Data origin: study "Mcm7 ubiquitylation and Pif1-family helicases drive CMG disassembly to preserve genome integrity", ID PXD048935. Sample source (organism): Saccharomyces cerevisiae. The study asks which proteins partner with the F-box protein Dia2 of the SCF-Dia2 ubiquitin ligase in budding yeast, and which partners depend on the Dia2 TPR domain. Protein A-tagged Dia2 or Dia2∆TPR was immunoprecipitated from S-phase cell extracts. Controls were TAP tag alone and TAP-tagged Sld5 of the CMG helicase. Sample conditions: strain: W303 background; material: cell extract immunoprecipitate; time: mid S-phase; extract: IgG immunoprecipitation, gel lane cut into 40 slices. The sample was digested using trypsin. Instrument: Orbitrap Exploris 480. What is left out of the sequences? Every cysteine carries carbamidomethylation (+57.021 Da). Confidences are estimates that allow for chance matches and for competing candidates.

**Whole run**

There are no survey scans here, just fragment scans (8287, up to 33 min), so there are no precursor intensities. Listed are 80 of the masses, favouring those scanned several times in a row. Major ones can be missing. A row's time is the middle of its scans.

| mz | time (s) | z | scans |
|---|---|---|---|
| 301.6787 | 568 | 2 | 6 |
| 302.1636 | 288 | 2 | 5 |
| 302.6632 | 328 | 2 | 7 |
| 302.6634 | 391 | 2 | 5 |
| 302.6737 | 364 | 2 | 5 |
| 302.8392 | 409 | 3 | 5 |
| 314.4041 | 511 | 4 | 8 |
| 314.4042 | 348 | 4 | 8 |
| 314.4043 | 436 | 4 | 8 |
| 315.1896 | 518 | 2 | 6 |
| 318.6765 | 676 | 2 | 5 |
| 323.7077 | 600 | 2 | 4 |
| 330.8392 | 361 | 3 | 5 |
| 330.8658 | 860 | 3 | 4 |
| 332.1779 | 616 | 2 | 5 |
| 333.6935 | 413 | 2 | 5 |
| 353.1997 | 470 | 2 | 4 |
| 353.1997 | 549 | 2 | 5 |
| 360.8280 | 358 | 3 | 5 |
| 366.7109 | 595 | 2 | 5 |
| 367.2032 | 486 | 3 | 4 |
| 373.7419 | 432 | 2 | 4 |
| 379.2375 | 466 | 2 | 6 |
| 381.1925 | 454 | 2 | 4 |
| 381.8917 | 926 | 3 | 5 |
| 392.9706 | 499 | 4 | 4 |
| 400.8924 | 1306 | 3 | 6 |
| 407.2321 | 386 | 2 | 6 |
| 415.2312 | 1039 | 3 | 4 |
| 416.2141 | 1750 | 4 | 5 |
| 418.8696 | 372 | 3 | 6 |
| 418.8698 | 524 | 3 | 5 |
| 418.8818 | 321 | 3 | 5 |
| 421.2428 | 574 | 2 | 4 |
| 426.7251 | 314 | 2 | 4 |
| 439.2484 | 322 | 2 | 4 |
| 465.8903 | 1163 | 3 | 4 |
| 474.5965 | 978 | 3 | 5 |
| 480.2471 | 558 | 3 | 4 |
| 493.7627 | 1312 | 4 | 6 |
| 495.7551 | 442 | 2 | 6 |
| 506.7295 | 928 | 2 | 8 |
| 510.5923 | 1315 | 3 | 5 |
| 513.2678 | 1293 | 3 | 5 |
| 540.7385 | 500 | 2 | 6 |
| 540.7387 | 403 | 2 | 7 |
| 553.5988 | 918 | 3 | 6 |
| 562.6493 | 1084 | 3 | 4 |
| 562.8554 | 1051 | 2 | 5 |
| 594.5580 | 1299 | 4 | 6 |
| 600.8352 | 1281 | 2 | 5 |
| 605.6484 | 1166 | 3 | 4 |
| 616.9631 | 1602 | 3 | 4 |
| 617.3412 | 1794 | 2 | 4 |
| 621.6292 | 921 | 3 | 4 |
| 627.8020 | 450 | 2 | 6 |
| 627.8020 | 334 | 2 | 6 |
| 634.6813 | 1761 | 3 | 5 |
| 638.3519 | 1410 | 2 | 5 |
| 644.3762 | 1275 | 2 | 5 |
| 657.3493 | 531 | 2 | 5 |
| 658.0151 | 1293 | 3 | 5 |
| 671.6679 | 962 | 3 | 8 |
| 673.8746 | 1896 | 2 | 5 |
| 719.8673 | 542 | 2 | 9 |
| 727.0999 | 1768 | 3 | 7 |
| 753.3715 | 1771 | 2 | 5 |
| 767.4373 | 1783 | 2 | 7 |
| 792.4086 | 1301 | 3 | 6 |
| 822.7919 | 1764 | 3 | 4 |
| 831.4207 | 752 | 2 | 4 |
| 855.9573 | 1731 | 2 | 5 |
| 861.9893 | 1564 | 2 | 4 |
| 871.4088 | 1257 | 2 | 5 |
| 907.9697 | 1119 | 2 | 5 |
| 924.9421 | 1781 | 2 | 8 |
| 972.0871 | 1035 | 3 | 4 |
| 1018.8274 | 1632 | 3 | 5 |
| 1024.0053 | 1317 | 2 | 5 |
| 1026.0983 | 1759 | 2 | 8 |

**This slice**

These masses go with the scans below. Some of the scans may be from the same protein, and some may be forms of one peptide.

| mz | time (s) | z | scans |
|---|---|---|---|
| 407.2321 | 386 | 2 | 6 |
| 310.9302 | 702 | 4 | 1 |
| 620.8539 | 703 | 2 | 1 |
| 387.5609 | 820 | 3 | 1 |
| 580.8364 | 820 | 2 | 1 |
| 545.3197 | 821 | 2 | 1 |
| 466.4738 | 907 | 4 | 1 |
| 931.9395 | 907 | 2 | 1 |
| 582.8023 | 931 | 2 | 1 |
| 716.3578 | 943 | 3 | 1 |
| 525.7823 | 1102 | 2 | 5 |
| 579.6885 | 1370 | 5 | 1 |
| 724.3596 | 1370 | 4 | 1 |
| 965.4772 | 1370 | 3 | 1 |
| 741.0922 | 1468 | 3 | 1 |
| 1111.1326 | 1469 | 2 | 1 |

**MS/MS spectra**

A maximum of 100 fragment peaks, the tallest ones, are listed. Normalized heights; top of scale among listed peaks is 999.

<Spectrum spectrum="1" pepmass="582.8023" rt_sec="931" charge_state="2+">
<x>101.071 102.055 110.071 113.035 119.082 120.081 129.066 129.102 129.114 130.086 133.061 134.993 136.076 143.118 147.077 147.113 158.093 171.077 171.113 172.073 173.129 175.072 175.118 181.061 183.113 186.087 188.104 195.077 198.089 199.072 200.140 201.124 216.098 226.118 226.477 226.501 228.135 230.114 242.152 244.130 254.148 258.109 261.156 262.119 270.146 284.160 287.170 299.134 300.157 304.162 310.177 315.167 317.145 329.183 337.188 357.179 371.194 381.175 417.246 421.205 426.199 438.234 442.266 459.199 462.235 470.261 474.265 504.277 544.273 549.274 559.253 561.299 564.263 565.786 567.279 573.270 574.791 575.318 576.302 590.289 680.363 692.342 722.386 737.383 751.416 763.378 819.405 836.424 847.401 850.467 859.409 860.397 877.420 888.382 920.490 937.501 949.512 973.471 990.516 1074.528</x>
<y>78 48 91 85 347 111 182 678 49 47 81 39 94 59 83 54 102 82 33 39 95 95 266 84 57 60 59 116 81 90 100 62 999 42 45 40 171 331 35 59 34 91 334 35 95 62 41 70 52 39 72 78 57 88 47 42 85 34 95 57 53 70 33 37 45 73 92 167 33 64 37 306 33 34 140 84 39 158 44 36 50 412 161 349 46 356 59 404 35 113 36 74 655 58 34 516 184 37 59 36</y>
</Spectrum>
Call: TNINFASGVKN (99%)
Source protein: Cell division control protein 53 (CDC53, Q12018)
Assignments:
b2 216.098
y8 836.424
y2 261.156
y9 949.512
y5 504.277
y7 722.386
y6 575.318
Imm-F 120.081
y4 417.246
b2-NH3 199.072
b3 329.183
b5-NH3 573.270
b2-H2O 198.089
y1 133.061
internal ASGV 315.167
y8-NH3 819.405
a2 188.104
y2-NH3 244.130
b4-NH3 426.199
b5 590.289

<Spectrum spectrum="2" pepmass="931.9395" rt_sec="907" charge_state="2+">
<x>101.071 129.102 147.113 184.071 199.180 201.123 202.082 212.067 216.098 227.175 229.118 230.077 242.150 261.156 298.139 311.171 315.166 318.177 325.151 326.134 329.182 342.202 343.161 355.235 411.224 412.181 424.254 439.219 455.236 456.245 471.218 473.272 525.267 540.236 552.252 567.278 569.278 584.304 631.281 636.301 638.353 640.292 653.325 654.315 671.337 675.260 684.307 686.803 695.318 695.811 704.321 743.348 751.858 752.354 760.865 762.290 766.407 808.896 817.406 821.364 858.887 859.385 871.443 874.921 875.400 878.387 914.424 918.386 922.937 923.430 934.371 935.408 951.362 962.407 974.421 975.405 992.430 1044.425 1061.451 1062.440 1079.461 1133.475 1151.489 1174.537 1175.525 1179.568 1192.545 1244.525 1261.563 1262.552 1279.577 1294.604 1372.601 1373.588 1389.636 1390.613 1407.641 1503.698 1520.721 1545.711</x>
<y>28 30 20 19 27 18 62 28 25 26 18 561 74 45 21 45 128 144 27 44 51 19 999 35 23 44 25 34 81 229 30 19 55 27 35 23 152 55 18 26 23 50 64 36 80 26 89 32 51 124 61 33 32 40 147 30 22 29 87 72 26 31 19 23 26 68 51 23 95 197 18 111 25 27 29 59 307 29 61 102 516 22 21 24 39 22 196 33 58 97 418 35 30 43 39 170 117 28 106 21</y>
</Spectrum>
Call: NDILQSLSGGGHDNHGNK (99%)
Source protein: Cell division control protein 53 (CDC53, Q12018)
Assignments:
b3 343.161
b2 230.077
y11 1079.461
y13 1279.577
y10 992.430
b4 456.245
prec-NH3 2+ 923.430
y12 1192.545
y5 569.278
y15 2+ 760.865
y3 318.177
a3 315.166
y14 1407.641
y9 935.408
y15 1520.721
y11-NH3 1062.440
y13-NH3 1262.552
prec-H2O 2+ 922.937
y6 684.307
y16 2+ 817.406
y4 455.236
b6 671.337
internal LQ 242.150
y7 821.364
y8 878.387
b6-H2O 653.325
a2 202.082
y11-H2O 1061.451
y14 2+ 704.321
y10-NH3 975.405
y13-H2O 1261.563
b5 584.304
y14-H2O 2+ 695.318
internal LQS 329.182
y13 2+ 640.292
internal LQS-H2O 311.171
y2 261.156
b3-NH3 326.134
y15-NH3 2+ 752.354
y14-H2O 1389.636
y12-NH3 1175.525
b6-NH3 654.315
y5-NH3 552.252
b13 1294.604
internal ILQ 355.235
b4-NH3 439.219
y15-H2O 2+ 751.858
b17 2+ M+1 859.385
y1-H2O 129.102
y10-H2O 974.421
y16-NH3 2+ 808.896
Imm-Q 101.071
y15-NH3 1503.698
b2-H2O 212.067
y11 2+ 540.236
b3-H2O 325.151
internal IL-CO 199.180
b17 2+ 858.887
internal IL 227.175
internal QS 216.098
y12-H2O 1174.537
y17 2+ 874.921
y9-NH3 918.386
b5-NH3 567.278
b12 1179.568
b7-H2O 766.407
b15 1545.711
y1 147.113
internal DIL 342.202
internal DI 229.118
internal SL 201.123
y13-H2O 2+ 631.281

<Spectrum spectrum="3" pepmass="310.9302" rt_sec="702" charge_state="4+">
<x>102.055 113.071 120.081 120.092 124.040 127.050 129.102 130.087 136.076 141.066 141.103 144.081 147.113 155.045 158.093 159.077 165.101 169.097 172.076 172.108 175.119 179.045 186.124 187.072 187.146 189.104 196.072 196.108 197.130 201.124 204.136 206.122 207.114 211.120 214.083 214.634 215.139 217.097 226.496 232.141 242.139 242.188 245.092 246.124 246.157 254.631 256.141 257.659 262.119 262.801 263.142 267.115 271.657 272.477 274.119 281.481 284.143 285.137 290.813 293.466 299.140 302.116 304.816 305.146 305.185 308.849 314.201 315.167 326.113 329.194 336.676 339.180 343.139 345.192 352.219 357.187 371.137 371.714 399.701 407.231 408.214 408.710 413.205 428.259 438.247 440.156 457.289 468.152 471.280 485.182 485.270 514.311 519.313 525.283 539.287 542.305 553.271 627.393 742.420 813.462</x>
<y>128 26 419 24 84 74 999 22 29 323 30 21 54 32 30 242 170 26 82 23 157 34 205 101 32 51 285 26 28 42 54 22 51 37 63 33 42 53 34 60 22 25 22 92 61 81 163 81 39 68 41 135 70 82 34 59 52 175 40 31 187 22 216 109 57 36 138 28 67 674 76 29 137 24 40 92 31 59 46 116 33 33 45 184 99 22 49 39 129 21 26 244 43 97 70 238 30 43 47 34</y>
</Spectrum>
Call: GELKADIGKPGR (99%)
Source protein: Cell division control protein 53 (CDC53, Q12018)
Assignments:
y3 329.194
y5 514.311
a2 159.077
y3 2+ 165.101
y1 175.119
y6 2+ 314.201
y9 2+ 471.280
Imm-E 102.055
y8 2+ 407.231
b2 187.072
b11-NH3 2+ 525.283
y5 2+ 257.659
y2 232.141
y7 2+ 371.714
y4 457.289
y7 742.420
y6 627.393
y10-NH3 2+ 519.313
y10 3+ 352.219
y8 813.462
y1-NH3 158.093
internal KAD 315.167
y5 3+ 172.108

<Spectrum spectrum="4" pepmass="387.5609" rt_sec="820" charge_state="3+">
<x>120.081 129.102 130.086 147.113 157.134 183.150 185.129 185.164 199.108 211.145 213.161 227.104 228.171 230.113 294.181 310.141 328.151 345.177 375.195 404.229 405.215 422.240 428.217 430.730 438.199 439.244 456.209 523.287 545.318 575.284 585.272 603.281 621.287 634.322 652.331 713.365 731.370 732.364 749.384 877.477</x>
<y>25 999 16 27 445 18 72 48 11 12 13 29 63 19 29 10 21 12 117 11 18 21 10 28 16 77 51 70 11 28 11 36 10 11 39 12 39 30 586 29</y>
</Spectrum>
Call: ALVKPETQFK (99%)
Source protein: Cell division control protein 53 (CDC53, Q12018)
Assignments:
y1-H2O 129.102
y6 749.384
a2 157.134
y6 2+ 375.195
y7 2+ 439.244
b2 185.129
y4 523.287
internal VK 228.171
internal PETQ 456.209
internal LV-CO 185.164
y6-H2O 731.370
y5 652.331
internal PETQF 603.281
y6-NH3 732.364
y7 877.477
y2 294.181
internal PE 227.104
y7-NH3 2+ 430.730
y1 147.113
Imm-F 120.081
internal PET 328.151
y3 422.240
internal TQ 230.113
y3-NH3 405.215
y1-NH3 130.086
internal LV 213.161
internal PE-CO 199.108
y9 2+ 545.318
y3-H2O 404.229
y5-H2O 634.322
internal PET-H2O 310.141

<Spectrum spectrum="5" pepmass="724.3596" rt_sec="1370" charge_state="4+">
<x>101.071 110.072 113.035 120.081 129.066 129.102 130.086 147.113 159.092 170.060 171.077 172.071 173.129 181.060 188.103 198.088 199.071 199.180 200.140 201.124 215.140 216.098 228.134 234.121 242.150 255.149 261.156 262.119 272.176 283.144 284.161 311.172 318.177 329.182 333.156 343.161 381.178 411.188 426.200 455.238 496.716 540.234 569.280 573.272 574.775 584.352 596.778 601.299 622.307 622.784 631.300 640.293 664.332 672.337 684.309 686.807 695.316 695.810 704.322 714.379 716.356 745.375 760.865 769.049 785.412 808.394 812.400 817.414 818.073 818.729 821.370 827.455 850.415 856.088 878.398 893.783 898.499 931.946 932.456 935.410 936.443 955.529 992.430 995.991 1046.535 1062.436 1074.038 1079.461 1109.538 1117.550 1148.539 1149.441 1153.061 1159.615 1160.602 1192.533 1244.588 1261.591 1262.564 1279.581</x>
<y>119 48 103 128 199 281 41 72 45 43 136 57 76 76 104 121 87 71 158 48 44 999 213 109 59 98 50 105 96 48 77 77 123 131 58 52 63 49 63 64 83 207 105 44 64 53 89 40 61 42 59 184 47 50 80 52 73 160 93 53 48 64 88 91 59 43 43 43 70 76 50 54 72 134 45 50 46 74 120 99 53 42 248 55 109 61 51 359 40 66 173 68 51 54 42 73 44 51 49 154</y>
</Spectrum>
Relative to scan 2, this peptide measures about 1031.54 Da heavier. Recurring here: that scan's y11, y11 2+, y12, y13, y13 2+, y14 2+, y15 2+ and y16 2+.
Call: TNINFASGVKNDILQSLSGGGHDNHGNK (99%)
Source protein: Cell division control protein 53 (CDC53, Q12018)
Assignments:
b2 216.098
y11 1079.461
y1-H2O 129.102
y10 992.430
internal NI 228.134
y11 2+ 540.234
y13 2+ 640.293
y14-NH3 2+ 695.810
internal NI-CO 200.140
y13 1279.581
y25 3+ 856.088
b3 329.182
Imm-F 120.081
y3 318.177
b2-H2O 198.088
y18 2+ M+1 932.456
Imm-Q 101.071
y5 569.280
internal NF 262.119
a2 188.103
y9 935.410
y14 2+ 704.322
y23 3+ 769.049
y12 2+ 596.778
y15 2+ 760.865
b2-NH3 199.071
y10 2+ 496.716
y6 684.309
b3-H2O 311.172
internal SL-CO 173.129
y18 2+ 931.946
y12 1192.533
y14-H2O 2+ 695.316
y1 147.113
y24 3+ 818.073
y22 2+ 1117.550
y4 455.238
y22 3+ 745.375
b4-NH3 426.200
y11-NH3 1062.436
b12-H2O 2+ 622.307
internal LQ 242.150
internal NFA 333.156
internal GN 172.071
y19 2+ 995.991
internal NDI 343.161
y21 2+ 1074.038
y23 2+ 1153.061
y7 821.370
y2 261.156
y26 3+ 893.783
y13-NH3 1262.564
y7 2+ 411.188
y21 3+ 716.356
internal SL 201.124
Imm-H 110.072
y19 3+ 664.332
y8 878.398
b5-NH3 573.272
b12-NH3 1244.588
y16-H2O 2+ 808.394
y16 2+ 817.414
y1-NH3 130.086

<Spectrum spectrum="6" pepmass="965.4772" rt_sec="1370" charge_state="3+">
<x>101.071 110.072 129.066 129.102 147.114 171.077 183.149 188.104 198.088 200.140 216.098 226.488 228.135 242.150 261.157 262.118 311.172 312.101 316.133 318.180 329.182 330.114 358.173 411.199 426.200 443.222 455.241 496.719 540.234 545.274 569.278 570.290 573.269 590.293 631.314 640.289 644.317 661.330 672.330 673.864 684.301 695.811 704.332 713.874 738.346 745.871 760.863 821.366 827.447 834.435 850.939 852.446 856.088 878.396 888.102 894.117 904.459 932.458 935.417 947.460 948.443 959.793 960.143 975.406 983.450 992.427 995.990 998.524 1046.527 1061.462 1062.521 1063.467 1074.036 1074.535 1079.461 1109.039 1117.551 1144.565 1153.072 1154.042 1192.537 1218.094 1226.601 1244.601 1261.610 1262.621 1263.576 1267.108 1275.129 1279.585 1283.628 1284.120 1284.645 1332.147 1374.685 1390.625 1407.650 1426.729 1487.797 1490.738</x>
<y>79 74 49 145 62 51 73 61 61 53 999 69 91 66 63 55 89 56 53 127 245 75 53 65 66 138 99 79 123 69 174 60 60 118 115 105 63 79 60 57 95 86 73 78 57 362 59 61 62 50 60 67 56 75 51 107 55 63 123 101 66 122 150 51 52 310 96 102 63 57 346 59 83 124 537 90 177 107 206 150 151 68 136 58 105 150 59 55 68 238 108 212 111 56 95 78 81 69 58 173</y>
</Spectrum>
The same neutral mass as scan 5, in a different charge state and at about the same time. The peaks in common include that scan's y13 2+, y14 2+, y15 2+, y19 2+, y21 2+, y22 2+, y23 2+ and y25 3+.
Call: TNINFASGVKNDILQSLSGGGHDNHGNK (99%)
Source protein: Cell division control protein 53 (CDC53, Q12018)
Assignments:
b2 216.098
y11 1079.461
y10 992.427
b3 329.182
y13 1279.585
y25 2+ M+1 1284.120
y23 2+ 1153.072
y22 2+ 1117.551
y5 569.278
y12 1192.537
b12 M+1 1262.621
y1-H2O 129.102
b4 443.222
y24 2+ 1226.601
y3 318.180
y21 2+ M+1 1074.535
y11 2+ 540.234
y9 935.417
prec-NH3 3+ 959.793
b5 590.293
b12 2+ 631.314
y25 2+ 1283.628
y23-NH3 2+ 1144.565
y13 2+ 640.289
b12 1261.610
y4 455.241
y19 2+ 995.990
b13 1374.685
y6 684.301
internal NI 228.135
y22-NH3 2+ 1109.039
b3-H2O 311.172
y14-NH3 2+ 695.811
y21 2+ 1074.036
y14 1407.650
b6 661.330
y10 2+ 496.719
Imm-Q 101.071
y14-NH3 1390.625
y8 878.396
Imm-H 110.072
y14 2+ 704.332
y24-NH3 2+ 1218.094
y25-NH3 2+ 1275.129
b4-NH3 426.200
internal LQ 242.150
y2 261.157
y1 147.114
b2-H2O 198.088
y7 821.366
a2 188.104
b5-NH3 573.269
y15 2+ 760.863
b14 1487.797
b12-NH3 1244.601
y11-H2O 1061.462
y25 3+ 856.088
b9 904.459
internal NF 262.118
internal KND 358.173
internal NI-CO 200.140
y10-NH3 975.406

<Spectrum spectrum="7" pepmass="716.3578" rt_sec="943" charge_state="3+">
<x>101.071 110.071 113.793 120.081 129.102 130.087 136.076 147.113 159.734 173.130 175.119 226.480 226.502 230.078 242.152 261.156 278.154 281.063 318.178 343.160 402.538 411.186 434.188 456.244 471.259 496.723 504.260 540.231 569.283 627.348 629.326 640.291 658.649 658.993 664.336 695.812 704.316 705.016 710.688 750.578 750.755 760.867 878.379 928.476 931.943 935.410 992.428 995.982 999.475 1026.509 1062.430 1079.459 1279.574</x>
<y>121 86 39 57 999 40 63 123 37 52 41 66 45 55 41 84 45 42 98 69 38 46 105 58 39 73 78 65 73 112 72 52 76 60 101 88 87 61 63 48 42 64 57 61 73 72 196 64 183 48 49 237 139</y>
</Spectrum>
Against scan 2, the neutral mass is about 284.19 Da heavier. Shared peaks include scan 2's y9, y10, y11, y11 2+, y13, y13 2+, y14 2+ and y15 2+. Moved by the same mass: scan 2's b3 to 627.348 (b6 here).
Call: GVKNDILQSLSGGGHDNHGNK (99%)
Source protein: Cell division control protein 53 (CDC53, Q12018)
Assignments:
a2 129.102
y11 1079.459
y10 992.428
y13 1279.574
y1 147.113
Imm-Q 101.071
b6 627.348
y3 318.178
y14-NH3 2+ 695.812
y14 2+ 704.316
Imm-H 110.071
y2 261.156
y10 2+ 496.723
y5 569.283
y18 2+ 931.943
y9 935.410
internal NDI 343.160
y11 2+ 540.231
y15 2+ 760.867
y19 2+ 995.982
prec-NH3 3+ 710.688
internal NDIL 456.244
y8 878.379
internal ND 230.078
y13 2+ 640.291
y11-NH3 1062.430
y7 2+ 411.186
internal LQ 242.152
y1-NH3 130.087
internal KNDI 471.259

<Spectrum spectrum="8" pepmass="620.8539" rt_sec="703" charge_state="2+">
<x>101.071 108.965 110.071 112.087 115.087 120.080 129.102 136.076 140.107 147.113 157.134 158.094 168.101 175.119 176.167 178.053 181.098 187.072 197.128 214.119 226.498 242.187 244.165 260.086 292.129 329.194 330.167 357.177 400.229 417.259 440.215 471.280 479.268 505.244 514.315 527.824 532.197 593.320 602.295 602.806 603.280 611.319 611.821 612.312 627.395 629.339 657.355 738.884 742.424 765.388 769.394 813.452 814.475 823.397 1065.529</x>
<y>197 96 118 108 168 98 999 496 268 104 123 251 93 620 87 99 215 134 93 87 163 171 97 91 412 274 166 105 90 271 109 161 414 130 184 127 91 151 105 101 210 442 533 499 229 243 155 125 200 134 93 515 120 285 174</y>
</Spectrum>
The same neutral mass as scan 3, at another charge and at about the same time. Shared peaks include scan 3's b2, y1, y3, y5, y6, y7, y8 and y9 2+.
Call: GELKADIGKPGR (99%)
Source protein: Cell division control protein 53 (CDC53, Q12018)
Assignments:
y1 175.119
y8 813.452
y3 329.194
y1-NH3 158.094
y6 627.395
y7 742.424
y5 514.315
y9 2+ 471.280
b2 187.072
y10 2+ 527.824
Imm-R-NH3 112.087
internal ADIG 357.177

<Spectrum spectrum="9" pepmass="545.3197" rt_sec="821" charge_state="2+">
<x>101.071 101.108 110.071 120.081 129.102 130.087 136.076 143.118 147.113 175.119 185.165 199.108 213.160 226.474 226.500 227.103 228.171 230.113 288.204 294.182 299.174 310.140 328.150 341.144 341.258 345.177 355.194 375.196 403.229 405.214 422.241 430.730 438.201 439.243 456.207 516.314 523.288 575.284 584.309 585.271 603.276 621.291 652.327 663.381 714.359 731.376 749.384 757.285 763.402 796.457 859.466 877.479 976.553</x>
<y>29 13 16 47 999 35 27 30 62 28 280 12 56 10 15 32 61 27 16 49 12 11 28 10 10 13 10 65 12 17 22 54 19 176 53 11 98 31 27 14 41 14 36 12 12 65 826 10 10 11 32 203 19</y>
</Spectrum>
Relative to scan 4, the neutral mass is about 71.04 Da lighter. Recurring here: that scan's y2, y3, y4, y5, y6, y6 2+, y7 and y7 2+.
Call: LVKPETQFK (99%)
Source protein: Cell division control protein 53 (CDC53, Q12018)
Assignments:
y1-H2O 129.102
y6 749.384
a2 185.165
y7 877.479
y7 2+ 439.243
y4 523.288
y6-H2O 731.376
y6 2+ 375.196
y1 147.113
internal VK 228.171
b2 213.160
y7-NH3 2+ 430.730
internal PETQ 456.207
y2 294.182
Imm-F 120.081
internal PETQF 603.276
y5 652.327
y1-NH3 130.087
y7-H2O 859.466
internal PE 227.103
Imm-Q 101.071
internal PET 328.150
internal TQ 230.113
y3 422.241
y8 976.553
y3-NH3 405.214
Imm-K 101.108
internal PE-CO 199.108
b7 796.457
internal PET-H2O 310.140
b3 341.258

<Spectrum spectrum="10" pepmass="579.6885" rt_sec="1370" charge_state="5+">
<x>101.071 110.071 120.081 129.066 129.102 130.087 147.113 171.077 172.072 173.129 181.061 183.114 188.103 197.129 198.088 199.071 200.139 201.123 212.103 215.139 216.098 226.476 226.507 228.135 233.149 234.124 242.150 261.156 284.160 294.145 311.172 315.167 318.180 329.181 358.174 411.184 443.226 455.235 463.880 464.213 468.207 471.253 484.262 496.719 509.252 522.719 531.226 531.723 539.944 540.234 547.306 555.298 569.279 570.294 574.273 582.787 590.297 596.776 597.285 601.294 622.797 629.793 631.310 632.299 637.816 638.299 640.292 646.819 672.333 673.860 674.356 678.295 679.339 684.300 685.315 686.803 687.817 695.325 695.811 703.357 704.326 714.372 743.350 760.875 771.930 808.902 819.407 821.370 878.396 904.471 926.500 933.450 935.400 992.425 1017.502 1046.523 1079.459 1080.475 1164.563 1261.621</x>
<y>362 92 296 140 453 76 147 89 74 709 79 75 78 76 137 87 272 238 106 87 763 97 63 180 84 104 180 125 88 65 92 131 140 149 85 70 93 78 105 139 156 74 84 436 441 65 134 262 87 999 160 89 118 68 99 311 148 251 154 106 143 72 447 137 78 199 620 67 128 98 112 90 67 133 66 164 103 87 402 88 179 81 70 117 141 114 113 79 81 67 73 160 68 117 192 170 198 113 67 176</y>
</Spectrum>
Same neutral mass as scan 5, at another charge and at about the same time. The peaks in common include scan 5's y10, y10 2+, y11, y11 2+, y12 2+, y13 2+, y14 2+ and y15 2+.
Call: TNINFASGVKNDILQSLSGGGHDNHGNK (99%)
Source protein: Cell division control protein 53 (CDC53, Q12018)
Assignments:
y11 2+ 540.234
b2 216.098
internal SL-CO 173.129
y13 2+ 640.292
y1-H2O 129.102
b12 2+ 631.310
y10 2+ 496.719
y14-NH3 2+ 695.811
Imm-Q 101.071
Imm-F 120.081
internal NI-CO 200.139
y11-NH3 2+ 531.723
y12 2+ 596.776
internal SL 201.123
y11 1079.459
internal NI 228.135
internal LQ 242.150
y14 2+ 704.326
b12 1261.621
y9 2+ 468.207
b3 329.181
b5 590.297
y1 147.113
b12-NH3 2+ 622.797
y3 318.180
b2-H2O 198.088
y11-H2O 2+ 531.226
y6 684.300
internal ASGV 315.167
y2 261.156
y5 569.279
y15 2+ 760.875
y10 992.425
y16-NH3 2+ 808.902
b4 443.226
Imm-H 110.071
b3-H2O 311.172
b2-NH3 199.071
y14-H2O 2+ 695.325
internal KND 358.174
y8 878.396
y7 821.370
y4 455.235
a2 188.103
y1-NH3 130.087
internal SL-H2O 183.114
internal KNDI 471.253
internal GN 172.072
y7 2+ 411.184
y9 935.400
b13-NH3 2+ 679.339

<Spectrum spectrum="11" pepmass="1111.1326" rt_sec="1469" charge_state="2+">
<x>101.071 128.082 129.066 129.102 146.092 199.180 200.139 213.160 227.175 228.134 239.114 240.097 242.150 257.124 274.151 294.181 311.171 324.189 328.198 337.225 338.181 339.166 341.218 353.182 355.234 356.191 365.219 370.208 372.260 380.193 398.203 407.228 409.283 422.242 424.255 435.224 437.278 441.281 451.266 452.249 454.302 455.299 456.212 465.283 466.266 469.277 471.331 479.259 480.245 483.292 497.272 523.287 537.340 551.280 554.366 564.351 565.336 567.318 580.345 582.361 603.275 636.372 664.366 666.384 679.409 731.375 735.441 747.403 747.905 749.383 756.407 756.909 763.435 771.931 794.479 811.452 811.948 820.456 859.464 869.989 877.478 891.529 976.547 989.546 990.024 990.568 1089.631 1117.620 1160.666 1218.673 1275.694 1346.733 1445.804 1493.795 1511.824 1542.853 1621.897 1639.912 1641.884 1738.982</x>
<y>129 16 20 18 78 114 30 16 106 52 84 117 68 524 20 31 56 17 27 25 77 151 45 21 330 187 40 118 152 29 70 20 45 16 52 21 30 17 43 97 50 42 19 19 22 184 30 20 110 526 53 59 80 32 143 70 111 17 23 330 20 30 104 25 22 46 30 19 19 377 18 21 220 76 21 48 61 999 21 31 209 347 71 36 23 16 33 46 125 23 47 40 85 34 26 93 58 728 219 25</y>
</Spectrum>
Against scan 4, the neutral mass is about 1060.59 Da heavier. The peaks in common include that scan's y2, y3, y4, y6 and y7.
Call: LIQQVPPGLDALVKPETQFK (99%)
Source protein: Cell division control protein 53 (CDC53, Q12018)
Assignments:
y15 2+ 820.456
y15 1639.912
b4 483.292
internal QQ 257.124
y6 749.383
b5 582.361
b3 355.234
y7 877.478
internal QQV 356.191
internal IQQV 469.277
a5 554.366
Imm-Q 101.071
y10 1160.666
internal IQQ 370.208
a2 199.180
b5-NH3 565.336
internal PPGLD 480.245
b2 227.175
y14 1542.853
y13 1445.804
y14 2+ 771.931
y8 976.547
b5-H2O 564.351
internal IQ 242.150
y15-NH3 2+ 811.948
y4 523.287
y15-H2O 1621.897
internal QV 228.134
y15-H2O 2+ 811.452
y11 1275.694
y6-H2O 731.375
a4 455.299
internal PPGL 365.219
y9 1089.631
internal PPGLDA 551.280
y16 2+ 869.989
y2 294.181
internal QV-CO 200.139
b3-H2O 337.225
y16 1738.982
b4-NH3 466.266
b6 679.409
y7-H2O 859.464
internal PETQF 603.275
b4-H2O 465.283
internal PETQ 456.212
y1-H2O 129.102
internal PGLDAL 567.318
y3 422.242
internal LV 213.160

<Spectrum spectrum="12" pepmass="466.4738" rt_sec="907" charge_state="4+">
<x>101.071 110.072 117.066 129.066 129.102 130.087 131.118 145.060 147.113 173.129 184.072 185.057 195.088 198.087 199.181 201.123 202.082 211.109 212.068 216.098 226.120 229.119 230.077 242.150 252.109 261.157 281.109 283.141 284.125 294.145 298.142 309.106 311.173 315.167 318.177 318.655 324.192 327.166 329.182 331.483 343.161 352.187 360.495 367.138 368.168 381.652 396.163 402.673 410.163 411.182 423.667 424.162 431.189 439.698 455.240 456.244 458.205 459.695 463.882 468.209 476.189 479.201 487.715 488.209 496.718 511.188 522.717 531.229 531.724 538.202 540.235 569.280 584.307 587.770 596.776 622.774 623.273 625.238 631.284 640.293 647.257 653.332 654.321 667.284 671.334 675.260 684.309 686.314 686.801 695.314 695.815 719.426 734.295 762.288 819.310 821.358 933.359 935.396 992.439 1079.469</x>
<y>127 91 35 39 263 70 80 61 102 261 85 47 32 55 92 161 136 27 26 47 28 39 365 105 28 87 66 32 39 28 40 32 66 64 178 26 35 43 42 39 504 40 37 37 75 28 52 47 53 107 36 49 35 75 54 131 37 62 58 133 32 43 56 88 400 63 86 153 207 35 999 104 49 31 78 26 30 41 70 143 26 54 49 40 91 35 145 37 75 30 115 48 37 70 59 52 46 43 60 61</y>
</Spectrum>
The same neutral mass as scan 2, in a different charge state and at about the same time. The peaks in common include scan 2's y5, y6, y7, y9, y10, y11, y11 2+ and y13 2+.
Call: NDILQSLSGGGHDNHGNK (99%)
Source protein: Cell division control protein 53 (CDC53, Q12018)
Assignments:
y11 2+ 540.235
b3 343.161
y10 2+ 496.718
b2 230.077
y1-H2O 129.102
internal SL-CO 173.129
y11-NH3 2+ 531.724
y3 318.177
internal SL 201.123
y11-H2O 2+ 531.229
y6 684.309
y13 2+ 640.293
a2 202.082
y9 2+ 468.209
b4 456.244
Imm-Q 101.071
b14-H2O 2+ 695.815
y7 2+ 411.182
internal LQ 242.150
y5 569.280
y1 147.113
b6 671.334
Imm-H 110.072
y10-NH3 2+ 488.209
y2 261.157
y12 2+ 596.776
y8 2+ 439.698
y13-H2O 2+ 631.284
y1-NH3 130.087
internal LQS-H2O 311.173
a3 315.167
y9-NH3 2+ 459.695
internal SG 145.060
y11 1079.469
y10 992.439
y10-H2O 2+ 487.715
internal QS-H2O 198.087
y4 455.240
b6-H2O 653.332
y7 821.358
b5 584.307
b6-NH3 654.321
internal QS 216.098
y7-NH3 2+ 402.673
y9 935.396
internal LQS 329.182
y6-NH3 667.284
y10 3+ 331.483
internal DI 229.119
y11 3+ 360.495
internal HDN 367.138
internal SG-CO 117.066
y8-NH3 2+ 431.189
internal GH 195.088
y12-H2O 2+ 587.770
y14-H2O 2+ 695.314
internal NH 252.109
b2-H2O 212.068

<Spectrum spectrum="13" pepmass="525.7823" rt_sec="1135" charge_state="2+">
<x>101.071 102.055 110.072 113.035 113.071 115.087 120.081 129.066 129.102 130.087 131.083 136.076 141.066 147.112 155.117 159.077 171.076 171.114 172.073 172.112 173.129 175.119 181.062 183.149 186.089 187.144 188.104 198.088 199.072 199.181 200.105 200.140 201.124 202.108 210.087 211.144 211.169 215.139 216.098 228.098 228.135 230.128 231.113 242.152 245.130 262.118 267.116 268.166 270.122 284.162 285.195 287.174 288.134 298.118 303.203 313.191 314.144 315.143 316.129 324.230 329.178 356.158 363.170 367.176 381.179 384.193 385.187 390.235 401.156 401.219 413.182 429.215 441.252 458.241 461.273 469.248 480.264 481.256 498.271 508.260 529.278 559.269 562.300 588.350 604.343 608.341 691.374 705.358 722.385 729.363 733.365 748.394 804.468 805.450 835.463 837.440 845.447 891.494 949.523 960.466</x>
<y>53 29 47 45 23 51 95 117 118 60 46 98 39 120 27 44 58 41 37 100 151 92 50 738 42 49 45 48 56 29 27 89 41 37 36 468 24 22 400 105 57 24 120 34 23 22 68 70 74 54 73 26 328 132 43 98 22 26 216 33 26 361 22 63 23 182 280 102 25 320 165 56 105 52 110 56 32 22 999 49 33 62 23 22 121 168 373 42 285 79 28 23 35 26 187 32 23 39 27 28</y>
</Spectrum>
Relative to scan 1, this peptide measures about 114.04 Da lighter. The peaks in common include that scan's b2 and b3. Moved by the same mass: scan 1's y2 to 147.112 (y1 here), y4 to 303.203 (y3 here), y5 to 390.235 (y4 here), y6 to 461.273 (y5 here), y7 to 608.341 (y6 here).
Call: TNINFASGVK (99%)
Source protein: Cell division control protein 53 (CDC53, Q12018)
Assignments:
b2 216.098
y7 722.385
y8 835.463
y6 608.341
y1 147.112
y1-H2O 129.102
y5 461.273
y4 390.235
Imm-F 120.081
y1-NH3 130.087
b2-NH3 199.072
b2-H2O 198.088
a2 188.104
y3 303.203
y7-NH3 705.358
b3 329.178

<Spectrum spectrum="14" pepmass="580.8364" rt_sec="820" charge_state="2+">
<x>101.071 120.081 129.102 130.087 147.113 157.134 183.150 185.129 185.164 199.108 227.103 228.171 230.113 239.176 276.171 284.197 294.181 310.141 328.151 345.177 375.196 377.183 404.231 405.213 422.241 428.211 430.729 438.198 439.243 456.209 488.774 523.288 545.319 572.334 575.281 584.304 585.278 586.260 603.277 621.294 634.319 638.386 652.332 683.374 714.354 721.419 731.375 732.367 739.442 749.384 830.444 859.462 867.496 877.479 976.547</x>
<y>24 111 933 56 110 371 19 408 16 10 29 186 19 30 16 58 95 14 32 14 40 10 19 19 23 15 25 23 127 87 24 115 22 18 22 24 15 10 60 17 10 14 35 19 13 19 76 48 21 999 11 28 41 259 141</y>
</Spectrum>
The same neutral mass as scan 4, at another charge and at about the same time. Recurring here: that scan's y3, y4, y5, y6, y6 2+, y7, y7 2+ and y9 2+.
Call: ALVKPETQFK (99%)
Source protein: Cell division control protein 53 (CDC53, Q12018)
Assignments:
y6 749.384
y1-H2O 129.102
b2 185.129
a2 157.134
y7 877.479
internal VK 228.171
y8 976.547
y7 2+ 439.243
y4 523.288
Imm-F 120.081
y1 147.113
y2 294.181
internal PETQ 456.209
y6-H2O 731.375
internal PETQF 603.277
b3 284.197
y1-NH3 130.087
b8 867.496
y6 2+ 375.196
y5 652.332
internal PET 328.151
internal PE 227.103
y7-H2O 859.462
y7-NH3 2+ 430.729
Imm-Q 101.071
y8 2+ 488.774
y3 422.241
y9 2+ 545.319
b7 739.442
y3-NH3 405.213
internal TQ 230.113
y3-H2O 404.231
b7-H2O 721.419
y2-H2O 276.171
b6 638.386
internal PET-H2O 310.141
y5-H2O 634.319
internal TQF 377.183
internal PE-CO 199.108

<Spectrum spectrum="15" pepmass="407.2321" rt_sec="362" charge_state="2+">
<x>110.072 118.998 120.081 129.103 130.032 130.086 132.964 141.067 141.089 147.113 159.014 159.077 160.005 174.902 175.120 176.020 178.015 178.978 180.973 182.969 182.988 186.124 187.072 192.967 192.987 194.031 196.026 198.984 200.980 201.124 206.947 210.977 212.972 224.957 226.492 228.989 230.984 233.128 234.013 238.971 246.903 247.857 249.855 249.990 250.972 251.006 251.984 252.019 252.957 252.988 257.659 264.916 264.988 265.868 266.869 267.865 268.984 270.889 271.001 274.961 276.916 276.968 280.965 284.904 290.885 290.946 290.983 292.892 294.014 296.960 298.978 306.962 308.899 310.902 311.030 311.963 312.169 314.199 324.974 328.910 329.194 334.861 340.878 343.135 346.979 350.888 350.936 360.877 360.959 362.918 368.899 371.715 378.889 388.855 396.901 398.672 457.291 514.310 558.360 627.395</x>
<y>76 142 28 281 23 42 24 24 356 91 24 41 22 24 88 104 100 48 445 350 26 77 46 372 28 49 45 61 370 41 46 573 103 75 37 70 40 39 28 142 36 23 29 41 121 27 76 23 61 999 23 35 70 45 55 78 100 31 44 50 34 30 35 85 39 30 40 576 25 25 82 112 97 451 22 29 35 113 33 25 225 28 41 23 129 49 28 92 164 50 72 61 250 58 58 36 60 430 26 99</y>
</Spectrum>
Relative to scan 3, the neutral mass is about 427.24 Da lighter. The peaks in common include that scan's y1, y3, y4, y5, y5 2+, y6, y6 2+ and y7 2+.
Call: ADIGKPGR (90%)
Source protein: Cell division control protein 53 (CDC53, Q12018)
Assignments:
y5 514.310
y3 329.194
y6 2+ 314.199
y6 627.395
y1 175.120
y7 2+ 371.715
y4 457.291
b2 187.072
a2 159.077
y3-NH3 312.169
y5 2+ 257.659

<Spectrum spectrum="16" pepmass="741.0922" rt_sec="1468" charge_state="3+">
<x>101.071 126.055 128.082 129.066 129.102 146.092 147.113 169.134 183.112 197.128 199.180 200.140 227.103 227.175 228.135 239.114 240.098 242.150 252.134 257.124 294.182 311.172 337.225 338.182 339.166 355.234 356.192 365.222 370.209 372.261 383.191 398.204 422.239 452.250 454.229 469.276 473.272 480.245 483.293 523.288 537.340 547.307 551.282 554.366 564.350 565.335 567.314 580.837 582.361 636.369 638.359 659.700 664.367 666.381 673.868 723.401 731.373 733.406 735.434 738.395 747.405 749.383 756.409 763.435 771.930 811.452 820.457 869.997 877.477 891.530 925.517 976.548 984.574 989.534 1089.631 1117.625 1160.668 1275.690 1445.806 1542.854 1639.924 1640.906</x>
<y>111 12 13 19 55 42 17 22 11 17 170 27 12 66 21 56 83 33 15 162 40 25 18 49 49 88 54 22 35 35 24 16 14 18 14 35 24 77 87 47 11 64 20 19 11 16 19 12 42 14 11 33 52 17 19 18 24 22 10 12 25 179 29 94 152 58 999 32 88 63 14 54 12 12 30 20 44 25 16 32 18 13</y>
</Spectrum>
The same neutral mass as scan 11, in a different charge state and at about the same time. The peaks in common include scan 11's y9, y10, y11, y13, y14, y14 2+, y15 2+ and y16 2+.
Call: LIQQVPPGLDALVKPETQFK (99%)
Source protein: Cell division control protein 53 (CDC53, Q12018)
Assignments:
y15 2+ 820.457
y6 749.383
a2 199.180
internal QQ 257.124
y14 2+ 771.930
Imm-Q 101.071
b3 355.234
y7 877.477
b4 483.293
internal PPGLD 480.245
b2 227.175
y15-H2O 2+ 811.452
y1-H2O 129.102
internal QQV 356.192
y8 976.548
y4 523.288
y10 1160.668
b5 582.361
y2 294.182
internal IQQ 370.209
internal IQQV 469.276
internal IQ 242.150
y16 2+ 869.997
y14 1542.854
y9 1089.631
internal QV-CO 200.140
y11 1275.690
internal PGLD 383.191
y6-H2O 731.373
internal VP-CO 169.134
internal QV 228.135
internal PPGLDA 551.282
a5 554.366
internal PGLDAL 567.314
b3-H2O 337.225
y13 2+ 723.401
internal VP 197.128
y1 147.113
b5-NH3 565.335
y13 1445.806
internal PPG 252.134
internal PGLDA 454.229
y3 422.239
y18-NH3 2+ 989.534
y10 2+ 580.837
internal PE 227.103
b5-H2O 564.350

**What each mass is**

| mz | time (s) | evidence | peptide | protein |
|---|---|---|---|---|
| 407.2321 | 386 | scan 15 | ADIGKPGR | CDC53 |
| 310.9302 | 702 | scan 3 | GELKADIGKPGR | CDC53 |
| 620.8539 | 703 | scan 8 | GELKADIGKPGR | CDC53 |
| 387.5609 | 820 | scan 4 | ALVKPETQFK | CDC53 |
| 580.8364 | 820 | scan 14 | ALVKPETQFK | CDC53 |
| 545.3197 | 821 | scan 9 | LVKPETQFK | CDC53 |
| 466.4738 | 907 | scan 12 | NDILQSLSGGGHDNHGNK | CDC53 |
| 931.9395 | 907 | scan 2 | NDILQSLSGGGHDNHGNK | CDC53 |
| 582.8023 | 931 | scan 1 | TNINFASGVKN | CDC53 |
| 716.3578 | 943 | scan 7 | GVKNDILQSLSGGGHDNHGNK | CDC53 |
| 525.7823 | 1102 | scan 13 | TNINFASGVK | CDC53 |
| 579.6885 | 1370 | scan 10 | TNINFASGVKNDILQSLSGGGHDNHGNK | CDC53 |
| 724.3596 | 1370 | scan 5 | TNINFASGVKNDILQSLSGGGHDNHGNK | CDC53 |
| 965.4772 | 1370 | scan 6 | TNINFASGVKNDILQSLSGGGHDNHGNK | CDC53 |
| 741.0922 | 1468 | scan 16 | LIQQVPPGLDALVKPETQFK | CDC53 |
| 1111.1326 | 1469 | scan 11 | LIQQVPPGLDALVKPETQFK | CDC53 |

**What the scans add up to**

- Scans 1, 2, 3, 4, 5, 6, 7, 8, 9, 10, 11, 12, 13, 14, 15 and 16: 10 peptides of Cell division control protein 53 (CDC53, Q12018). These scans cover residues 608-619, 671-690 and 700-727 of its 815 residues.